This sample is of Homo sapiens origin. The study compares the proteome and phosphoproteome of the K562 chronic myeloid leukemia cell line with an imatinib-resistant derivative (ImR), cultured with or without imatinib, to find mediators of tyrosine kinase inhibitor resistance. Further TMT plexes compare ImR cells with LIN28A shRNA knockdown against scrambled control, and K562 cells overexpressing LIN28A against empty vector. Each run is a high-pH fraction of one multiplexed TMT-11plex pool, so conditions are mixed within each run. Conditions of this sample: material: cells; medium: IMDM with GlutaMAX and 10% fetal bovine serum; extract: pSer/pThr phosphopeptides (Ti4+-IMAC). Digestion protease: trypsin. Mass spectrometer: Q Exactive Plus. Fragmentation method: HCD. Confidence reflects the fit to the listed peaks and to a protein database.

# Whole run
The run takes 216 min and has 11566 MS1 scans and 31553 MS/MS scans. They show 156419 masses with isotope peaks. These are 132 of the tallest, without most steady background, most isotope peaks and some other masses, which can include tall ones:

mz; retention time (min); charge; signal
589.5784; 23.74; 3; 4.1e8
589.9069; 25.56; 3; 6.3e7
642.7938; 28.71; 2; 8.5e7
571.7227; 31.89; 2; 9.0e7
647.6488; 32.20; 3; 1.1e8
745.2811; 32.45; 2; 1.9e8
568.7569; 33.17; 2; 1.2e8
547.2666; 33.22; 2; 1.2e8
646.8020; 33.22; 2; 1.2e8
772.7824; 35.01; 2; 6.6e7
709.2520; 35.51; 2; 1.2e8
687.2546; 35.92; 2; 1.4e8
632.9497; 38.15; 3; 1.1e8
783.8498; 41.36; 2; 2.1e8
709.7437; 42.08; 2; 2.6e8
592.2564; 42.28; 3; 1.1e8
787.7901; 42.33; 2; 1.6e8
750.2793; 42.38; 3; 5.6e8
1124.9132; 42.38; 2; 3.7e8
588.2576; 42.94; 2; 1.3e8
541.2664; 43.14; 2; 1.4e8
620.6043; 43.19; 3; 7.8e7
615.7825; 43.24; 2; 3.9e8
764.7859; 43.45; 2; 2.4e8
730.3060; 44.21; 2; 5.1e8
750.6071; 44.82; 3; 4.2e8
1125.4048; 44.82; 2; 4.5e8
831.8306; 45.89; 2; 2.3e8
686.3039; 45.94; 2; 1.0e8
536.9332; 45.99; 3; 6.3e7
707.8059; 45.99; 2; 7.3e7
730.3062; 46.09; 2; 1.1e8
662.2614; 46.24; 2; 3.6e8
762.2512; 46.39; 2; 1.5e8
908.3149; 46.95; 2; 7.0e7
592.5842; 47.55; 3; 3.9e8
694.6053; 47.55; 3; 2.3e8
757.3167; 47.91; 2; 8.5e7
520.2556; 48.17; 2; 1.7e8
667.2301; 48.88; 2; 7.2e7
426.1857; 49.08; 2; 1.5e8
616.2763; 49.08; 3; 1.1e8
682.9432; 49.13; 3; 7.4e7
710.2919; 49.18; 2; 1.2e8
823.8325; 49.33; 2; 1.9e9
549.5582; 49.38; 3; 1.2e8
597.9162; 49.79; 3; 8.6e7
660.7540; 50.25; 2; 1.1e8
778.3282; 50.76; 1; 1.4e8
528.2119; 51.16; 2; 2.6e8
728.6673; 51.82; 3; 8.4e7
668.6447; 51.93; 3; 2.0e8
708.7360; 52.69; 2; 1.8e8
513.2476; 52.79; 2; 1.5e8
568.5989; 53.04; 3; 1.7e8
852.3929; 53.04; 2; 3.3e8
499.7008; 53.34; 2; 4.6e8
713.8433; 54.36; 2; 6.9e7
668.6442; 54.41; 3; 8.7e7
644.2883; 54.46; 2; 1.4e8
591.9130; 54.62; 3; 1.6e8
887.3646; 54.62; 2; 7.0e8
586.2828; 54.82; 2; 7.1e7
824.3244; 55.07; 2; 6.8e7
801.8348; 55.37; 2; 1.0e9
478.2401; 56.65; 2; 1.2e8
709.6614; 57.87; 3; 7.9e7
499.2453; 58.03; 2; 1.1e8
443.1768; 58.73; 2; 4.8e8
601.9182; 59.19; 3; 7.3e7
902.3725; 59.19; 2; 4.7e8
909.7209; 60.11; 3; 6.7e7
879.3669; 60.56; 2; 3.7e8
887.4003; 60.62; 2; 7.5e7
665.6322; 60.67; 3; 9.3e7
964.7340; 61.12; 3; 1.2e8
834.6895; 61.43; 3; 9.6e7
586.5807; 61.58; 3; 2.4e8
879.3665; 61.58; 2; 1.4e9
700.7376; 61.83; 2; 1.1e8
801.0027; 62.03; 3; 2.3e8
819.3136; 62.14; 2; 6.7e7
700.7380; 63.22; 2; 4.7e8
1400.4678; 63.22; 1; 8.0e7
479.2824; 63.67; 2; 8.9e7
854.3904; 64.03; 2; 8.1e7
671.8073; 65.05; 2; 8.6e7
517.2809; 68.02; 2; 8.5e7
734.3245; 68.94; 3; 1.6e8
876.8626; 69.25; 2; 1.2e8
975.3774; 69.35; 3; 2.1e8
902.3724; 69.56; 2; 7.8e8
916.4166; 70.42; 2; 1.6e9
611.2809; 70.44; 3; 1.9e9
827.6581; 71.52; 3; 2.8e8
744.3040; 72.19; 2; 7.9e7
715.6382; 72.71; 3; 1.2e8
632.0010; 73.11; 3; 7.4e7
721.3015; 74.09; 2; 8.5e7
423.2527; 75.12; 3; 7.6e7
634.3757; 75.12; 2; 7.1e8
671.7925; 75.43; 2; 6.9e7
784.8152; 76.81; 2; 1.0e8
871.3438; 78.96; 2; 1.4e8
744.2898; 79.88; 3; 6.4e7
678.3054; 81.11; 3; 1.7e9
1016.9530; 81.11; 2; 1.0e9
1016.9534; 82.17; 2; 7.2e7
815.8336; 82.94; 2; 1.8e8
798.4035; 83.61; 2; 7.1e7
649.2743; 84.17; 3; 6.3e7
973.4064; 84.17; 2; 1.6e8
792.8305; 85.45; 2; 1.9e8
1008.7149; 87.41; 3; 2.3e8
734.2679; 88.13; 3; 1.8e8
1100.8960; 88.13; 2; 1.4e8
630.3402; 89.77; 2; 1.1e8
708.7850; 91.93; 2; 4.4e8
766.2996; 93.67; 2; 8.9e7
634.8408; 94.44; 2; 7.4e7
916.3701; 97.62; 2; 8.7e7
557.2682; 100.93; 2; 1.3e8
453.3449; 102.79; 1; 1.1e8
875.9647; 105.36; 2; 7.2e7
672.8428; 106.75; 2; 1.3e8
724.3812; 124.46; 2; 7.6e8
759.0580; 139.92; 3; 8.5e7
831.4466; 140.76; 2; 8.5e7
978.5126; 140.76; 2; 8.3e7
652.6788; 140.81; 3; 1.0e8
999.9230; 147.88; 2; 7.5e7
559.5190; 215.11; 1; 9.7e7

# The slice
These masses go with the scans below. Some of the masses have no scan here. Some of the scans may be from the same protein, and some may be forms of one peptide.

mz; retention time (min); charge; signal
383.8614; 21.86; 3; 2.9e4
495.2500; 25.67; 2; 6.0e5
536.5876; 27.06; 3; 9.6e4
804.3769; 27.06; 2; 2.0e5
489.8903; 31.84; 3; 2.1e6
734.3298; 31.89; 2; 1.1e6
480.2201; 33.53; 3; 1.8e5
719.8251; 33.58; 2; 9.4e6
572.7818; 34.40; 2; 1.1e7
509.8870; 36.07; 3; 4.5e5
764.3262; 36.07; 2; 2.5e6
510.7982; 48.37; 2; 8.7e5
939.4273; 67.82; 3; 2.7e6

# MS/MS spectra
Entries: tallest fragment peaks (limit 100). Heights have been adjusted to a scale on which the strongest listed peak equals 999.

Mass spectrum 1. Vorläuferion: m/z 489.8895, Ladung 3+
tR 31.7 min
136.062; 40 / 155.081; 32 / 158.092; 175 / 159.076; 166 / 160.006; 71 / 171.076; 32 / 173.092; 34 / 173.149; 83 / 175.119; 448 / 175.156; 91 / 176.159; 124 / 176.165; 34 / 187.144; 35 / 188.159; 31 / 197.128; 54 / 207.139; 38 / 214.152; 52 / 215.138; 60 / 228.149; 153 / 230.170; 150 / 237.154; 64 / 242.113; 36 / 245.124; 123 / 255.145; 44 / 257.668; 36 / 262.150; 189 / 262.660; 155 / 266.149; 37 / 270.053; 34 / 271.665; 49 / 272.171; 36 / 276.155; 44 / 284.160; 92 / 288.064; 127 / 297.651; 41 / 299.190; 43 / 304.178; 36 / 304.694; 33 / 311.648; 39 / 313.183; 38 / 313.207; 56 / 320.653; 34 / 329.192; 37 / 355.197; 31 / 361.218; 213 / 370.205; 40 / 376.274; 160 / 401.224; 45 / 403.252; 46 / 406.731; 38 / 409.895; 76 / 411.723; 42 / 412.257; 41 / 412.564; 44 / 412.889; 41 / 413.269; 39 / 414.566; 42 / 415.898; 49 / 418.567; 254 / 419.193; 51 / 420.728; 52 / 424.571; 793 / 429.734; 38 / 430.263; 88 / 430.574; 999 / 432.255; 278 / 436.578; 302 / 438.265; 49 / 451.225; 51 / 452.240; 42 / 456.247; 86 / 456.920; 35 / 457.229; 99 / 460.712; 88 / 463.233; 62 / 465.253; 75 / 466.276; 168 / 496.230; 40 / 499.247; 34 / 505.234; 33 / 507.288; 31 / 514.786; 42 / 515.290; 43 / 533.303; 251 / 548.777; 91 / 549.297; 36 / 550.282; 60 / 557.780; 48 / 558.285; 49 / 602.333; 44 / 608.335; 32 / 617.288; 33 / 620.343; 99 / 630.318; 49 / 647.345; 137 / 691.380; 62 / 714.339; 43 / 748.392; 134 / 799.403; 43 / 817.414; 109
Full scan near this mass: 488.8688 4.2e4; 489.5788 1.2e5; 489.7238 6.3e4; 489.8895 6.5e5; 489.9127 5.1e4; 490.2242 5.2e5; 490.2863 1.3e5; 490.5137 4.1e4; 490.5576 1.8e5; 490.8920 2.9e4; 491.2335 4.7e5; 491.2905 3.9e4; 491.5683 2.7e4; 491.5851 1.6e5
First choice: (tmt)-S(ph)RS(ph)TNTAVSR
Confidence: 85%
Also possible: (tmt)-S(ph)RST(ph)NTAVSR (confidence 10%)
Same sequence; the site is what is uncertain.
Source protein: Arginine and glutamate-rich protein 1 (ARGLU1, Q9NWB6)
Assignments (top candidate):
158.092,y(1)-NH3
175.119,y(1)
228.149,b(2)-H3PO4++
230.170,whole tag
245.124,y(2)-NH3
262.150,y(2)
311.648,b(3)-H3PO4++
361.218,y(3)
419.193,b(5)-H3PO4++
432.255,y(4)
457.229,prec-H3PO4+++
505.234,b(7)-H3PO4++
515.290,y(5)-H2O
533.303,y(5)
630.318,y(6)-NH3
647.345,y(6)
748.392,y(7)
817.414,y(8)-H3PO4

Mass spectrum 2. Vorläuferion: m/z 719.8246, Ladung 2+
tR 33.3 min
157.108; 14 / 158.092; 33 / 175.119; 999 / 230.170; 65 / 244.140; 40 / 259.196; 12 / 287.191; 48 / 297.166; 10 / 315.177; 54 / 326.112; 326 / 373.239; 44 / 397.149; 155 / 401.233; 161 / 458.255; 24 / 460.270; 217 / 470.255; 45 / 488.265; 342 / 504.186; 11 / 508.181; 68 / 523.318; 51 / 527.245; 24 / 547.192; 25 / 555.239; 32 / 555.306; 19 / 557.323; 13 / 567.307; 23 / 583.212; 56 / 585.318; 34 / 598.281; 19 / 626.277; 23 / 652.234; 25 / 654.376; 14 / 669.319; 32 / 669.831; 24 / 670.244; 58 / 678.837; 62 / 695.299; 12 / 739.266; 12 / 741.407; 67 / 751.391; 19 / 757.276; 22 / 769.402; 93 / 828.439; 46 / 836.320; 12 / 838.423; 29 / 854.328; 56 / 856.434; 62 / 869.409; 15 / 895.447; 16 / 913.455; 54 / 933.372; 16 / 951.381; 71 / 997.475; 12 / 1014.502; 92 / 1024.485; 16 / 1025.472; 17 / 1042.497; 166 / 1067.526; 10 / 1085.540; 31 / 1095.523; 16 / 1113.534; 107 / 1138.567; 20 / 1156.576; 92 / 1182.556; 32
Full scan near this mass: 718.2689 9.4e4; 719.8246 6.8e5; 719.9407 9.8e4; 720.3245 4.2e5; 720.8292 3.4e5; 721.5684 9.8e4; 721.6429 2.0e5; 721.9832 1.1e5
First choice: (tmt)-GNSPPSSGEAC(triox)R
Confidence: 90%
Source protein: N-alpha-acetyltransferase 10 (NAA10, P41227)
Assignments:
157.108,y(1)-H2O
158.092,y(1)-NH3
175.119,y(1)
230.170,whole tag
259.196,a(1)
287.191,b(1)
326.112,y(2)
373.239,a(2)
397.149,y(3)
401.233,b(2)
460.270,a(3)
470.255,b(3)-H2O
488.265,b(3)
508.181,y(4)-H2O
555.239,internal PPSSGE
557.323,a(4)
567.307,b(4)-H2O
583.212,y(5)
585.318,b(4)
652.234,y(6)-H2O
670.244,y(6)
739.266,y(7)-H2O
741.407,a(6)
751.391,b(6)-H2O
757.276,y(7)
769.402,b(6)
828.439,a(7)
836.320,y(8)-H2O
838.423,b(7)-H2O
854.328,y(8)
856.434,b(7)
895.447,b(8)-H2O
913.455,b(8)
933.372,y(9)-H2O
951.381,y(9)
1014.502,a(9)
1024.485,b(9)-H2O
1025.472,b(9)-NH3
1042.497,b(9)
1085.540,a(10)
1095.523,b(10)-H2O
1113.534,b(10)

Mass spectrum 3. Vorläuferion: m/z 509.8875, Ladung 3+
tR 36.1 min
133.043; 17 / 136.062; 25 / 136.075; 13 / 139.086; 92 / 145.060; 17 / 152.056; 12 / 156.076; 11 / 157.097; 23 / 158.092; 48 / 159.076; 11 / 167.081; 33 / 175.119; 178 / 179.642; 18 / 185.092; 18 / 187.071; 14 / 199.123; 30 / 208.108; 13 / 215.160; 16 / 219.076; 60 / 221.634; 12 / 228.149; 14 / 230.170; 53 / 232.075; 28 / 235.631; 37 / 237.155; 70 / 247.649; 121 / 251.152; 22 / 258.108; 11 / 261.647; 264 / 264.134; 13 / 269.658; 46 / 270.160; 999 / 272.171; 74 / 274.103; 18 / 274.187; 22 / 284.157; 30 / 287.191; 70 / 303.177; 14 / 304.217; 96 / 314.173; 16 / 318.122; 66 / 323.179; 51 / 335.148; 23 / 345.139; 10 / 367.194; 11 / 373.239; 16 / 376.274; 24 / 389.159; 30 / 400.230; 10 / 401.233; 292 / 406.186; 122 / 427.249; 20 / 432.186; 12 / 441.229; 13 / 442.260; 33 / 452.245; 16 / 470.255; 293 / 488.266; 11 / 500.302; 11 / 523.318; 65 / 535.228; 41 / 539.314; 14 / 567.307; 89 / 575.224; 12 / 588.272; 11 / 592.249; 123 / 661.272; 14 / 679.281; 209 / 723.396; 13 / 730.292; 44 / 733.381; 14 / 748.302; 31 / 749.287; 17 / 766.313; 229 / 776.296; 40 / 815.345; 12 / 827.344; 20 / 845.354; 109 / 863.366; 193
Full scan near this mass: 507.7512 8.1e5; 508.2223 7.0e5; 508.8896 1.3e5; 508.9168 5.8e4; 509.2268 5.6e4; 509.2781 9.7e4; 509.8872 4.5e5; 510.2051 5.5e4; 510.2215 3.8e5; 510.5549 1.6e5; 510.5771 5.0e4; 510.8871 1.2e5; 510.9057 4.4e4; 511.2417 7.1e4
Compared with scan 2, this peptide measures about 89.01 Da heavier. The peaks in common include scan 2's b(1), b(2) and y(1).
First choice: (tmt)-GNS(ph)PPSSGEAC(cam)R
Confidence: 99%
Source protein: N-alpha-acetyltransferase 10 (NAA10, P41227)
Assignments:
133.043,imm(C(cam))
145.060,internal SG
157.097,internal PS-CO
158.092,y(1)-NH3
159.076,internal GE-CO
167.081,internal PS-H2O
175.119,y(1)
185.092,internal PS
187.071,internal GE
230.170,whole tag
232.075,internal AC(cam)
258.108,internal GEA
274.103,internal SGE
287.191,b(1)
318.122,y(2)-NH3
335.148,y(2)
345.139,internal SGEA
373.239,a(2)
389.159,y(3)-NH3
401.233,b(2)
406.186,y(3)
432.186,y(8)++
470.255,b(3)-H3PO4
535.228,y(4)
567.307,b(4)-H3PO4
575.224,y(5)-NH3
592.249,y(5)
661.272,y(6)-H2O
679.281,y(6)
748.302,y(7)-H2O
749.287,y(7)-NH3
766.313,y(7)
845.354,y(8)-H2O
863.366,y(8)

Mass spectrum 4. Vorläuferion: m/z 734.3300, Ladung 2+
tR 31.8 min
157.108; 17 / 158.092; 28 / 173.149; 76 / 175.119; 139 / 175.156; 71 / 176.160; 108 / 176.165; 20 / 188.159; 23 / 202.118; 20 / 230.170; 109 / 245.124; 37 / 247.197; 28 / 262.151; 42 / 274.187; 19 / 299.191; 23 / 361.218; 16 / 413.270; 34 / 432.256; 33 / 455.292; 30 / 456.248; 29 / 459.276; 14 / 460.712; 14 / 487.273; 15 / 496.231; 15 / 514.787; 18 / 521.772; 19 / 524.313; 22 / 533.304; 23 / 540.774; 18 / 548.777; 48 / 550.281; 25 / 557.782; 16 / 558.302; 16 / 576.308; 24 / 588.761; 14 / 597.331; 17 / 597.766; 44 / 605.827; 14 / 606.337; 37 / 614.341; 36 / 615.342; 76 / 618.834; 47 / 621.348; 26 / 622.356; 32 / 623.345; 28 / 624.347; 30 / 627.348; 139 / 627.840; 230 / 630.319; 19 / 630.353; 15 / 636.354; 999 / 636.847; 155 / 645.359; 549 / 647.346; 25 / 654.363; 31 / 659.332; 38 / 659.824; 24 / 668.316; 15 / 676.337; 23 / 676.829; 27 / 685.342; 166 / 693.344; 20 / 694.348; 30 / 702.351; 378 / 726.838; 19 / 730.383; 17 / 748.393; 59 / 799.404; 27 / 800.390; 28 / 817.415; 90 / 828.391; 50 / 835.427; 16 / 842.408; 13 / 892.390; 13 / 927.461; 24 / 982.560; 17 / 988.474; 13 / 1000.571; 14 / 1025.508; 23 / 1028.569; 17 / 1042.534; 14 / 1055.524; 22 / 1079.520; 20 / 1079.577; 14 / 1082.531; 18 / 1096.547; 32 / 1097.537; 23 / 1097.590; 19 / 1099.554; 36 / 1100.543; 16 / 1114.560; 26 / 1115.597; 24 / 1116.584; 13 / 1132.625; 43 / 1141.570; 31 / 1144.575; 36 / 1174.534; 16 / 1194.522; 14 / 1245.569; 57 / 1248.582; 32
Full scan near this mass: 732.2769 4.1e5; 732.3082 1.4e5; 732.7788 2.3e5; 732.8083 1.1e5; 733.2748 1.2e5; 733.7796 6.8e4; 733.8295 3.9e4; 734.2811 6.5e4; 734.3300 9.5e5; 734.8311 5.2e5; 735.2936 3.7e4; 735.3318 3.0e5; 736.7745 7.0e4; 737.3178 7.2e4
The same neutral mass as scan 1, in a different charge state and at about the same time. Shared peaks include that scan's y(1), y(2), y(3), y(4), y(5), y(6) and y(7).
First choice: (tmt)-S(ph)RS(ph)TNTAVSR
Confidence: 80%
Also possible: (tmt)-S(ph)RST(ph)NTAVSR (confidence 10%)
Same sequence; the site is what is uncertain.
Source protein: Arginine and glutamate-rich protein 1 (ARGLU1, Q9NWB6)
Assignments (top candidate):
157.108,y(1)-H2O
158.092,y(1)-NH3
175.119,y(1)
230.170,whole tag
245.124,y(2)-NH3
262.151,y(2)
361.218,y(3)
432.256,y(4)
455.292,b(2)-H3PO4
533.304,y(5)
630.319,y(6)-NH3
647.346,y(6)
685.342,prec-H3PO4++
730.383,y(7)-H2O
748.393,y(7)
817.415,y(8)-H3PO4

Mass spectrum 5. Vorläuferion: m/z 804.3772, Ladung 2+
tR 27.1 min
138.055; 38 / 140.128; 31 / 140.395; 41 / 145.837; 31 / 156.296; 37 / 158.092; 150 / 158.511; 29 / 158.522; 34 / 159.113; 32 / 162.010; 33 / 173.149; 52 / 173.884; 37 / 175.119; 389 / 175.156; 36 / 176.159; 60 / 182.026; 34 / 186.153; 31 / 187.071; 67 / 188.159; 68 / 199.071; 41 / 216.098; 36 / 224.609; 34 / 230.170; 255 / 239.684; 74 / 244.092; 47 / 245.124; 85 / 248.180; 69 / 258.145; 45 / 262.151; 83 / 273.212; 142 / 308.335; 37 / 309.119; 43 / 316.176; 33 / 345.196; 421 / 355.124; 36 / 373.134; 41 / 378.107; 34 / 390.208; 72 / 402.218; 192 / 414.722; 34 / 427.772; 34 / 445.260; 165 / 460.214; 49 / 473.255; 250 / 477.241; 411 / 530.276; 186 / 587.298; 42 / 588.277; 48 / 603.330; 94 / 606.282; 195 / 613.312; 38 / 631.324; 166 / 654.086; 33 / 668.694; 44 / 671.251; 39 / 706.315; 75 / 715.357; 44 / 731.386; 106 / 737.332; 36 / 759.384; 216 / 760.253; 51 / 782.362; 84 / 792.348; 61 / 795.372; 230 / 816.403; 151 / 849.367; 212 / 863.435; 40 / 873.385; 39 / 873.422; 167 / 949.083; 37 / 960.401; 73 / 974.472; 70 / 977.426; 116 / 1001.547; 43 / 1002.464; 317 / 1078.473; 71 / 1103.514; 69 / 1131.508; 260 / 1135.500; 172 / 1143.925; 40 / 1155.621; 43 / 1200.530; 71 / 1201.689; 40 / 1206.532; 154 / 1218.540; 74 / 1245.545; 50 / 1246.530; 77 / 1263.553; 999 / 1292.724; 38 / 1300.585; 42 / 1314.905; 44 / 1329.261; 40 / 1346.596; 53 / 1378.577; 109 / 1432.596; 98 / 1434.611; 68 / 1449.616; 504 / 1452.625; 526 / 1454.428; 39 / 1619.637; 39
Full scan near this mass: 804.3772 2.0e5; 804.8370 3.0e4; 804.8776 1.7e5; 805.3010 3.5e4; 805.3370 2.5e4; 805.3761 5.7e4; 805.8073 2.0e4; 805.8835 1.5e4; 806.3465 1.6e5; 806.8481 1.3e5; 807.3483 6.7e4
First choice: (tmt)-DGAGTQGGEESQSR
Confidence: 99%
Source protein: E3 ubiquitin-protein ligase TRIM56 (TRIM56, Q9BRZ2)
Assignments:
158.092,y(1)-NH3
175.119,y(1)
187.071,internal GE
216.098,internal SQ
230.170,whole tag
244.092,internal GGE
245.124,y(2)-NH3
262.151,y(2)
345.196,b(1)
373.134,internal GGEE
390.208,y(3)
402.218,b(2)
445.260,a(3)
460.214,y(4)-NH3
473.255,b(3)
477.241,y(4)
530.276,b(4)
588.277,y(5)-H2O
603.330,a(5)
606.282,y(5)
613.312,b(5)-H2O
631.324,b(5)
731.386,a(6)
759.384,b(6)
792.348,y(7)
795.372,prec-H2O++
816.403,b(7)
849.367,y(8)
873.422,b(8)
960.401,y(9)-NH3
974.472,a(9)
977.426,y(9)
1002.464,b(9)
1078.473,y(10)
1103.514,a(10)
1131.508,b(10)
1135.500,y(11)
1200.530,b(11)-H2O
1206.532,y(12)
1218.540,b(11)
1245.545,y(13)-H2O
1246.530,y(13)-NH3
1263.553,y(13)
1346.596,b(12)

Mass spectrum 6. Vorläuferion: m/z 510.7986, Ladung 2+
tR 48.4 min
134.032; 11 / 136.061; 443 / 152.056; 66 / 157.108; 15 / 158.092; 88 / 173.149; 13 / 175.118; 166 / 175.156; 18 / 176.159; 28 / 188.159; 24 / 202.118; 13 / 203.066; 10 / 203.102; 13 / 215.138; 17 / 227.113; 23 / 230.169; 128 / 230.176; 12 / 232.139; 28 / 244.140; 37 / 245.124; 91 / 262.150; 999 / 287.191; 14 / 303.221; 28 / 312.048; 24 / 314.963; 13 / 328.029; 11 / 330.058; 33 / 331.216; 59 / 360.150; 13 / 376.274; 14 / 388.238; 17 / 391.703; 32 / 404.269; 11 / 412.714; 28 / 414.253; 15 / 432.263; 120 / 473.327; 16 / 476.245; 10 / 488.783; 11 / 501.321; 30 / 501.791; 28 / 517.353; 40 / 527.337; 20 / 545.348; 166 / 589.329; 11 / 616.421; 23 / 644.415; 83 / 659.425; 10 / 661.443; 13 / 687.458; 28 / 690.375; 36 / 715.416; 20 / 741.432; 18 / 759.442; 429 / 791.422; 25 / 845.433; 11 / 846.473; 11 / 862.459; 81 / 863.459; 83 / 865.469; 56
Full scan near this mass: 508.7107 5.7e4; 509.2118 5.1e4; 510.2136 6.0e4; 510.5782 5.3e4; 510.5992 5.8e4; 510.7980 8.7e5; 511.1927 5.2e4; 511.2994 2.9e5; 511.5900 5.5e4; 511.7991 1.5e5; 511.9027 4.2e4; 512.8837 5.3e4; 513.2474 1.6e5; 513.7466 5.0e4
First choice: (tmt)-TTLVDSR
Confidence: 99%
Source protein: Nucleoporin SEH1 (SEH1L, Q96EE3)
Assignments:
157.108,y(1)-H2O
158.092,y(1)-NH3
175.118,y(1)
203.066,internal DS
215.138,internal TL
230.169,whole tag
244.140,y(2)-H2O
245.124,y(2)-NH3
262.150,y(2)
303.221,a(1)
331.216,b(1)
360.150,y(3)-NH3
404.269,a(2)
414.253,b(2)-H2O
432.263,b(2)
476.245,y(4)
501.791,prec-H2O++
517.353,a(3)
527.337,b(3)-H2O
545.348,b(3)
589.329,y(5)
616.421,a(4)
644.415,b(4)
690.375,y(6)
741.432,b(5)-H2O
759.442,b(5)
846.473,b(6)

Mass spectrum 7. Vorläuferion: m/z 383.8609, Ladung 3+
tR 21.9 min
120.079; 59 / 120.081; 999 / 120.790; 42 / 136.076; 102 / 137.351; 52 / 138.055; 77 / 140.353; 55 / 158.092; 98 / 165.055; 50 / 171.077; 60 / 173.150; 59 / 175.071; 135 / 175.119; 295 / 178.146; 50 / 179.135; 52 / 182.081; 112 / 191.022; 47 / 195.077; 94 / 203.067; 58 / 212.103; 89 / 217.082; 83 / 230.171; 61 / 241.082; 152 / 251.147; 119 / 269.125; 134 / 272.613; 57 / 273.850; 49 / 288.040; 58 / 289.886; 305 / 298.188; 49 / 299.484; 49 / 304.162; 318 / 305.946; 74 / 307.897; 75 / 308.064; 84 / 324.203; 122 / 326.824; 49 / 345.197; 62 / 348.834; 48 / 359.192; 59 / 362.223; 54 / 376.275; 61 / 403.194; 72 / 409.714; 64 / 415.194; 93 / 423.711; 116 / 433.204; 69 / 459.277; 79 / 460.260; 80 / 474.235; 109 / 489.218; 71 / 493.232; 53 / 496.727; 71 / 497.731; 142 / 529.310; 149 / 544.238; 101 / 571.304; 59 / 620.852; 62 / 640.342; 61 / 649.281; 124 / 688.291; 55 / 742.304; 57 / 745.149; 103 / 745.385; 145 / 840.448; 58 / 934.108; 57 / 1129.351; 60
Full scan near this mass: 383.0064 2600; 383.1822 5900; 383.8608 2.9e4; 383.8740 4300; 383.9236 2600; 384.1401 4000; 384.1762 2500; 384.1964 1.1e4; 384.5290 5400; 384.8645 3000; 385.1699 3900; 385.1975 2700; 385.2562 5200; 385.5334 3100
First choice: (tmt)-DRSEEER
Confidence: 99%
Source protein: Moesin (MSN, P26038)
Assignments:
158.092,y(1)-NH3
175.119,y(1)
230.171,whole tag
304.162,y(2)
345.197,b(1)
359.192,b(4)++
403.194,y(6)++
415.194,y(3)-H2O
423.711,b(5)++
433.204,y(3)
544.238,y(4)-H2O
571.304,b(3)-NH3
649.281,y(5)

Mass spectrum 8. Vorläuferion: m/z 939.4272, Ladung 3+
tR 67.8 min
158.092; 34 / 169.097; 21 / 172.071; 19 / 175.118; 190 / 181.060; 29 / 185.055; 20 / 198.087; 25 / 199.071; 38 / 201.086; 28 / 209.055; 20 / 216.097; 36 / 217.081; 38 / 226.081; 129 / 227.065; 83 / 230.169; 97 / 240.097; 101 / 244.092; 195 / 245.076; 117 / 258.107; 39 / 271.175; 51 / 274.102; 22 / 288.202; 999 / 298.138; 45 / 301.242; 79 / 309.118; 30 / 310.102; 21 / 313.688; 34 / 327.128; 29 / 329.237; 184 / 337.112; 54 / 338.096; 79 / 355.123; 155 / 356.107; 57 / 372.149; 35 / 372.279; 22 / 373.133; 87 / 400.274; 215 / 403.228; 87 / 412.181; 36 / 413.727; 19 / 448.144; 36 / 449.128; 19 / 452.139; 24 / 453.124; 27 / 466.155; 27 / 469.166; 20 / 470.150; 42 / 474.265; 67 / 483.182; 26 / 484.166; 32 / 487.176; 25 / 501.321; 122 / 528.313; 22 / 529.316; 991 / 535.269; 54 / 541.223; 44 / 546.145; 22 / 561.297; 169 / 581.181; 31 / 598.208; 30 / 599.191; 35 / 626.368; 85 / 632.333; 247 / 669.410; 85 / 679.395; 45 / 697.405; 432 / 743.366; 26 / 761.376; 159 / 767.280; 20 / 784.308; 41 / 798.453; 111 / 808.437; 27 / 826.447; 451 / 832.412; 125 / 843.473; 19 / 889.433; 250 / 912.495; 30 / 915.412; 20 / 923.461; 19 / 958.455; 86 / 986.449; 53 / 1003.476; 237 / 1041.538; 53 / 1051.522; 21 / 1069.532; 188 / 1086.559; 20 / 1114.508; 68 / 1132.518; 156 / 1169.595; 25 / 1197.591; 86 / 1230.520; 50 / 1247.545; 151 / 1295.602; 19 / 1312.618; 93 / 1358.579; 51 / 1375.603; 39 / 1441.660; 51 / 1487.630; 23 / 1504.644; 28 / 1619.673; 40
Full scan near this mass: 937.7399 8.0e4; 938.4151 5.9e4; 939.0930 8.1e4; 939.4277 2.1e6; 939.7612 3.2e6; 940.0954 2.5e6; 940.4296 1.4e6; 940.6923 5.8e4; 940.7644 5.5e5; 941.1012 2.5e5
First choice: (tmt)-VAEPAENEQDEQDENGAEASADLR
Confidence: 99%
Source protein: Moesin (MSN, P26038)
Assignments:
158.092,y(1)-NH3
169.097,internal PA
172.071,internal NG
175.118,y(1)
201.086,internal AE
216.097,internal EN-CO
217.081,internal DE-CO
226.081,internal EN-H2O
227.065,internal DE-H2O
230.169,whole tag
240.097,internal EQ-H2O
244.092,internal EN
245.076,internal DE
258.107,internal EQ
271.175,y(2)-NH3
274.102,internal SAD
288.202,y(2)
298.138,internal AEP
301.242,a(1)
329.237,b(1)
355.123,internal ENE-H2O
372.149,internal NEQ
372.279,a(2)
373.133,internal ENE
400.274,b(2)
403.228,y(3)
412.181,internal PAEN
474.265,y(4)
487.176,internal NEQD
501.321,a(3)
529.316,b(3)
541.223,internal PAENE
561.297,y(5)
626.368,b(4)
632.333,y(6)
669.410,a(5)
679.395,b(5)-H2O
697.405,b(5)
743.366,y(7)-H2O
761.376,y(7)
798.453,a(6)
808.437,b(6)-H2O
826.447,b(6)
832.412,y(8)
889.433,y(9)
923.461,b(7)-NH3
986.449,y(10)-NH3
1003.476,y(10)
1041.538,a(8)
1051.522,b(8)-H2O
1069.532,b(8)
1114.508,y(11)-H2O
1132.518,y(11)
1169.595,a(9)
1197.591,b(9)
1230.520,y(12)-NH3
1247.545,y(12)
1312.618,b(10)
1358.579,y(13)-NH3
1375.603,y(13)
1441.660,b(11)
1487.630,y(14)-NH3
1504.644,y(14)
1619.673,y(15)

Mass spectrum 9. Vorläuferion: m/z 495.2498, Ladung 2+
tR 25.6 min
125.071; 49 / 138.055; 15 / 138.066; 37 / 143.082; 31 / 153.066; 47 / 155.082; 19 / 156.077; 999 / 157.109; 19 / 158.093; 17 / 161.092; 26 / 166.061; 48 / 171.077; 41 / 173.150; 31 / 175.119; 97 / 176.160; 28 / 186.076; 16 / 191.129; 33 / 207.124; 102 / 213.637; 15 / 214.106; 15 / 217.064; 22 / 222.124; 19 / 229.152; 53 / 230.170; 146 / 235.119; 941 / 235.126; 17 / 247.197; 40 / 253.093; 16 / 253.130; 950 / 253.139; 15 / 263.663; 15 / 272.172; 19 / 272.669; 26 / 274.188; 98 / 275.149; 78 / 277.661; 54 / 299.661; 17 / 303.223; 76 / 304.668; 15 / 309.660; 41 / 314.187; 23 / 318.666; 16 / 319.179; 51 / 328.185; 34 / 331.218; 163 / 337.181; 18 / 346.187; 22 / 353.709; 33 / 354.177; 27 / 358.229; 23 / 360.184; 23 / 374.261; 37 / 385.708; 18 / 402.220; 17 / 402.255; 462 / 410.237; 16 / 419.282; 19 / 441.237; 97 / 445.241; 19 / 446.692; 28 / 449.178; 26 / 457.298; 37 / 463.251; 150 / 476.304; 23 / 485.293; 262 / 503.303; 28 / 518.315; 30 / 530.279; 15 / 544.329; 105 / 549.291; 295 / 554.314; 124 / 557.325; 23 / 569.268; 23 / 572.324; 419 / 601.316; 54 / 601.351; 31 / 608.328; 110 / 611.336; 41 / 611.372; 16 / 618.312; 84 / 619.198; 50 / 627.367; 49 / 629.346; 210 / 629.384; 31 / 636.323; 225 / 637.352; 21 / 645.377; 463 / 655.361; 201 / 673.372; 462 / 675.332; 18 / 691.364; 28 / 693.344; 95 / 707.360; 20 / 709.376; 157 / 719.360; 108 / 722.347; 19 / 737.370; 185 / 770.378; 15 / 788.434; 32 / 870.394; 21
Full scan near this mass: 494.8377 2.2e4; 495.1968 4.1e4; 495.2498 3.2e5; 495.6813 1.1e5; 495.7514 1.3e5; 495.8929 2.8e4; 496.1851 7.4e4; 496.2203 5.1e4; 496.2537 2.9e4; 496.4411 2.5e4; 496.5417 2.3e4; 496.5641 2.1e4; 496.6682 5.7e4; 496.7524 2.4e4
First choice: (tmt)-TAM(ox)STPH
Confidence: 99%
Source protein: Moesin (MSN, P26038)
Assignments:
138.066,y(1)-H2O
156.077,y(1)
230.170,whole tag
235.119,y(2)-H2O
253.130,y(2)
303.223,a(1)
331.218,b(1)
354.177,y(3)
374.261,a(2)
402.255,b(2)
463.251,prec-CH4SO++
485.293,b(3)-CH4SO
549.291,b(3)
572.324,b(4)-CH4SO
608.328,a(4)
618.312,b(4)-H2O
636.323,b(4)
673.372,b(5)-CH4SO
709.376,a(5)
719.360,b(5)-H2O
737.370,b(5)

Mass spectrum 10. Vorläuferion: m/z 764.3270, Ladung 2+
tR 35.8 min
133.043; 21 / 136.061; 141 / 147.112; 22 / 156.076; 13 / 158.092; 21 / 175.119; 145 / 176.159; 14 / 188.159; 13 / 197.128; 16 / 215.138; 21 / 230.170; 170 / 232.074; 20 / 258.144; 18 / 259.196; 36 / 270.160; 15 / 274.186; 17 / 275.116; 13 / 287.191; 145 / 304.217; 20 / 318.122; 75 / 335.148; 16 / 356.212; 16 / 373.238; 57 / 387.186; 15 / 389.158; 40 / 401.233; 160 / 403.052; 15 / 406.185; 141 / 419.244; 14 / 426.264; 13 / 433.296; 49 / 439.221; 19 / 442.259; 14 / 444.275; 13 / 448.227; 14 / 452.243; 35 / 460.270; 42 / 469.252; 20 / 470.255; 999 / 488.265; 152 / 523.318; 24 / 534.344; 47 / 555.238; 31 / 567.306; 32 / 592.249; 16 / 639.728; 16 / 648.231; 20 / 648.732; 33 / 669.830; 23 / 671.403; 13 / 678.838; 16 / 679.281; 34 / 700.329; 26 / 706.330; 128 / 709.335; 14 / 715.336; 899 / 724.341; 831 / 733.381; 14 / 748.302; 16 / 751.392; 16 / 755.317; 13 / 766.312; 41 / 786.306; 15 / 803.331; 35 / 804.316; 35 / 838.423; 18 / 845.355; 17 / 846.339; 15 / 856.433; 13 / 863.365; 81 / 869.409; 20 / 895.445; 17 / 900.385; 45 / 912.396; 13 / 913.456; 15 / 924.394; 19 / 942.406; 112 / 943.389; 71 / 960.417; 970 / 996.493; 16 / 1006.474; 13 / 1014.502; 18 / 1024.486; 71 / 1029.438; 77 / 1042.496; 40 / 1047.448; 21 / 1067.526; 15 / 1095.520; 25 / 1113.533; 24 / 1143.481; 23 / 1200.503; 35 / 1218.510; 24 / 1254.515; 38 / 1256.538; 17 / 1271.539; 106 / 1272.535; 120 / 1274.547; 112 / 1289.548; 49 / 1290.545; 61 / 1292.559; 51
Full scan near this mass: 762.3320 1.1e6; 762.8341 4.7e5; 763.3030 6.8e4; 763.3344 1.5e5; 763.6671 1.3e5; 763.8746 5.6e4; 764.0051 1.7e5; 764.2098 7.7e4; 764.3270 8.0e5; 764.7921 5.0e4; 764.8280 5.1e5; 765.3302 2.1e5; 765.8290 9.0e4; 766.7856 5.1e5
The same neutral mass as scan 3, at another charge and at about the same time. Shared peaks include that scan's b(2), y(1), y(2), y(3), y(5), y(6), y(7) and y(8).
First choice: (tmt)-GNS(ph)PPSSGEAC(cam)R
Confidence: 99%
Source protein: N-alpha-acetyltransferase 10 (NAA10, P41227)
Assignments:
133.043,imm(C(cam))
158.092,y(1)-NH3
175.119,y(1)
230.170,whole tag
232.074,internal AC(cam)
259.196,a(1)
287.191,b(1)
318.122,y(2)-NH3
335.148,y(2)
373.238,a(2)
389.158,y(3)-NH3
401.233,b(2)
406.185,y(3)
470.255,b(3)-H3PO4
555.238,internal PPSSGE
567.306,b(4)-H3PO4
592.249,y(5)
679.281,y(6)
715.336,prec-H3PO4++
748.302,y(7)-H2O
751.392,b(6)-H3PO4
755.317,prec-H2O++
766.312,y(7)
838.423,b(7)-H3PO4
845.355,y(8)-H2O
846.339,y(8)-NH3
863.365,y(8)
895.445,b(8)-H3PO4
942.406,y(9)-H2O
943.389,y(9)-NH3
960.417,y(9)
1024.486,b(9)-H3PO4
1029.438,y(10)-H3PO4
1095.520,b(10)-H3PO4
1143.481,y(11)-H3PO4

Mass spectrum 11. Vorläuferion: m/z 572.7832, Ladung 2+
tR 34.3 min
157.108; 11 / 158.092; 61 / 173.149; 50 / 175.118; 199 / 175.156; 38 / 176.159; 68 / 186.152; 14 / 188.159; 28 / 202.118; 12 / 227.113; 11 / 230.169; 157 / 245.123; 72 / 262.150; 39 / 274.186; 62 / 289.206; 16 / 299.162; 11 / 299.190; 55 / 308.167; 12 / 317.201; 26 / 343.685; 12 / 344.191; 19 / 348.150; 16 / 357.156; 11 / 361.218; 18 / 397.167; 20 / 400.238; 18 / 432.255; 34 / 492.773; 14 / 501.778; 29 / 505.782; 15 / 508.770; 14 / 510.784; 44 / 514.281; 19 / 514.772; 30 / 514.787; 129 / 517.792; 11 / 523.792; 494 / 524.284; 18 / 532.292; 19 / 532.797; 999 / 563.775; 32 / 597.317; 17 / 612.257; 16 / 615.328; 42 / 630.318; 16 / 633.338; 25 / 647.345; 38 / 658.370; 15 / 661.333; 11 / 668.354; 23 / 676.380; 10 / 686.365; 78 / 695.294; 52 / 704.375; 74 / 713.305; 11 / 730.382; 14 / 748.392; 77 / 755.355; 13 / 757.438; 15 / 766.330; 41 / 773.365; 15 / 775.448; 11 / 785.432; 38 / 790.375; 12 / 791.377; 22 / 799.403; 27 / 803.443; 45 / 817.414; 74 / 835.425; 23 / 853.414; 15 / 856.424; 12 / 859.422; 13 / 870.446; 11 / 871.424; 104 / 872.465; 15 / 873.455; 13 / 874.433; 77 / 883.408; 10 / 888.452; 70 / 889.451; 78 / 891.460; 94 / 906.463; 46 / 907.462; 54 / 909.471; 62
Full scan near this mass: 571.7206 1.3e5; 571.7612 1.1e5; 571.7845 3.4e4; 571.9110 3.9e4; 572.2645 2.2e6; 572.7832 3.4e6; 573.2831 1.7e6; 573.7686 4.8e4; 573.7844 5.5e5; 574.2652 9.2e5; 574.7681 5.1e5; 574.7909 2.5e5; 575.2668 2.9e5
Relative to scan 1, this peptide measures about 323.09 Da lighter. The peaks in common include that scan's y(1), y(2), y(3), y(4), y(6) and y(7).
First choice: (tmt)-S(ph)TNTAVSR
Confidence: 95%
Also possible: (tmt)-ST(ph)NTAVSR (confidence 5%)
Same sequence; the site is what is uncertain.
Source protein: Arginine and glutamate-rich protein 1 (ARGLU1, Q9NWB6)
Assignments (top candidate):
157.108,y(1)-H2O
158.092,y(1)-NH3
175.118,y(1)
230.169,whole tag
245.123,y(2)-NH3
262.150,y(2)
344.191,y(3)-NH3
361.218,y(3)
397.167,b(1)
400.238,b(2)-H3PO4
432.255,y(4)
514.281,b(3)-H3PO4
523.792,prec-H3PO4++
563.775,prec-H2O++
612.257,b(3)
615.328,b(4)-H3PO4
630.318,y(6)-NH3
647.345,y(6)
686.365,b(5)-H3PO4
695.294,b(4)-H2O
713.305,b(4)
730.382,y(7)-H2O
748.392,y(7)
766.330,b(5)-H2O
785.432,b(6)-H3PO4
872.465,b(7)-H3PO4
883.408,b(6)

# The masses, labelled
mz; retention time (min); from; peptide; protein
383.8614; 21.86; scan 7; (tmt)-DRSEEER; MSN
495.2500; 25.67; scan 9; (tmt)-TAM(ox)STPH; MSN
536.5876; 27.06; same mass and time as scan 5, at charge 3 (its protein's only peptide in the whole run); (tmt)-DGAGTQGGEESQSR; TRIM56 (rests on one peptide)
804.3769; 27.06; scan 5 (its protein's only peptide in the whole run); (tmt)-DGAGTQGGEESQSR; TRIM56 (rests on one peptide)
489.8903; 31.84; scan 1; (tmt)-S(ph)RS(ph)TNTAVSR (site uncertain); ARGLU1
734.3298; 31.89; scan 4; (tmt)-S(ph)RS(ph)TNTAVSR (site uncertain); ARGLU1
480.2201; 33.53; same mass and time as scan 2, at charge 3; (tmt)-GNSPPSSGEAC(triox)R; NAA10
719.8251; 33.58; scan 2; (tmt)-GNSPPSSGEAC(triox)R; NAA10
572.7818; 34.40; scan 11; (tmt)-S(ph)TNTAVSR (site uncertain); ARGLU1
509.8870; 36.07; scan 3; (tmt)-GNS(ph)PPSSGEAC(cam)R; NAA10
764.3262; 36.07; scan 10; (tmt)-GNS(ph)PPSSGEAC(cam)R; NAA10
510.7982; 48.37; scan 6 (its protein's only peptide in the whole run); (tmt)-TTLVDSR; SEH1L (rests on one peptide)
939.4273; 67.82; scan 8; (tmt)-VAEPAENEQDEQDENGAEASADLR; MSN

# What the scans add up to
- Scans 1, 4 and 11: 2 peptides of Arginine and glutamate-rich protein 1 (ARGLU1, Q9NWB6). These scans cover residues 58-67 of its 273 residues.
- Scans 7, 8 and 9: 3 peptides of Moesin (MSN, P26038). These scans cover residues 465-495 and 502-508 of its 577 residues.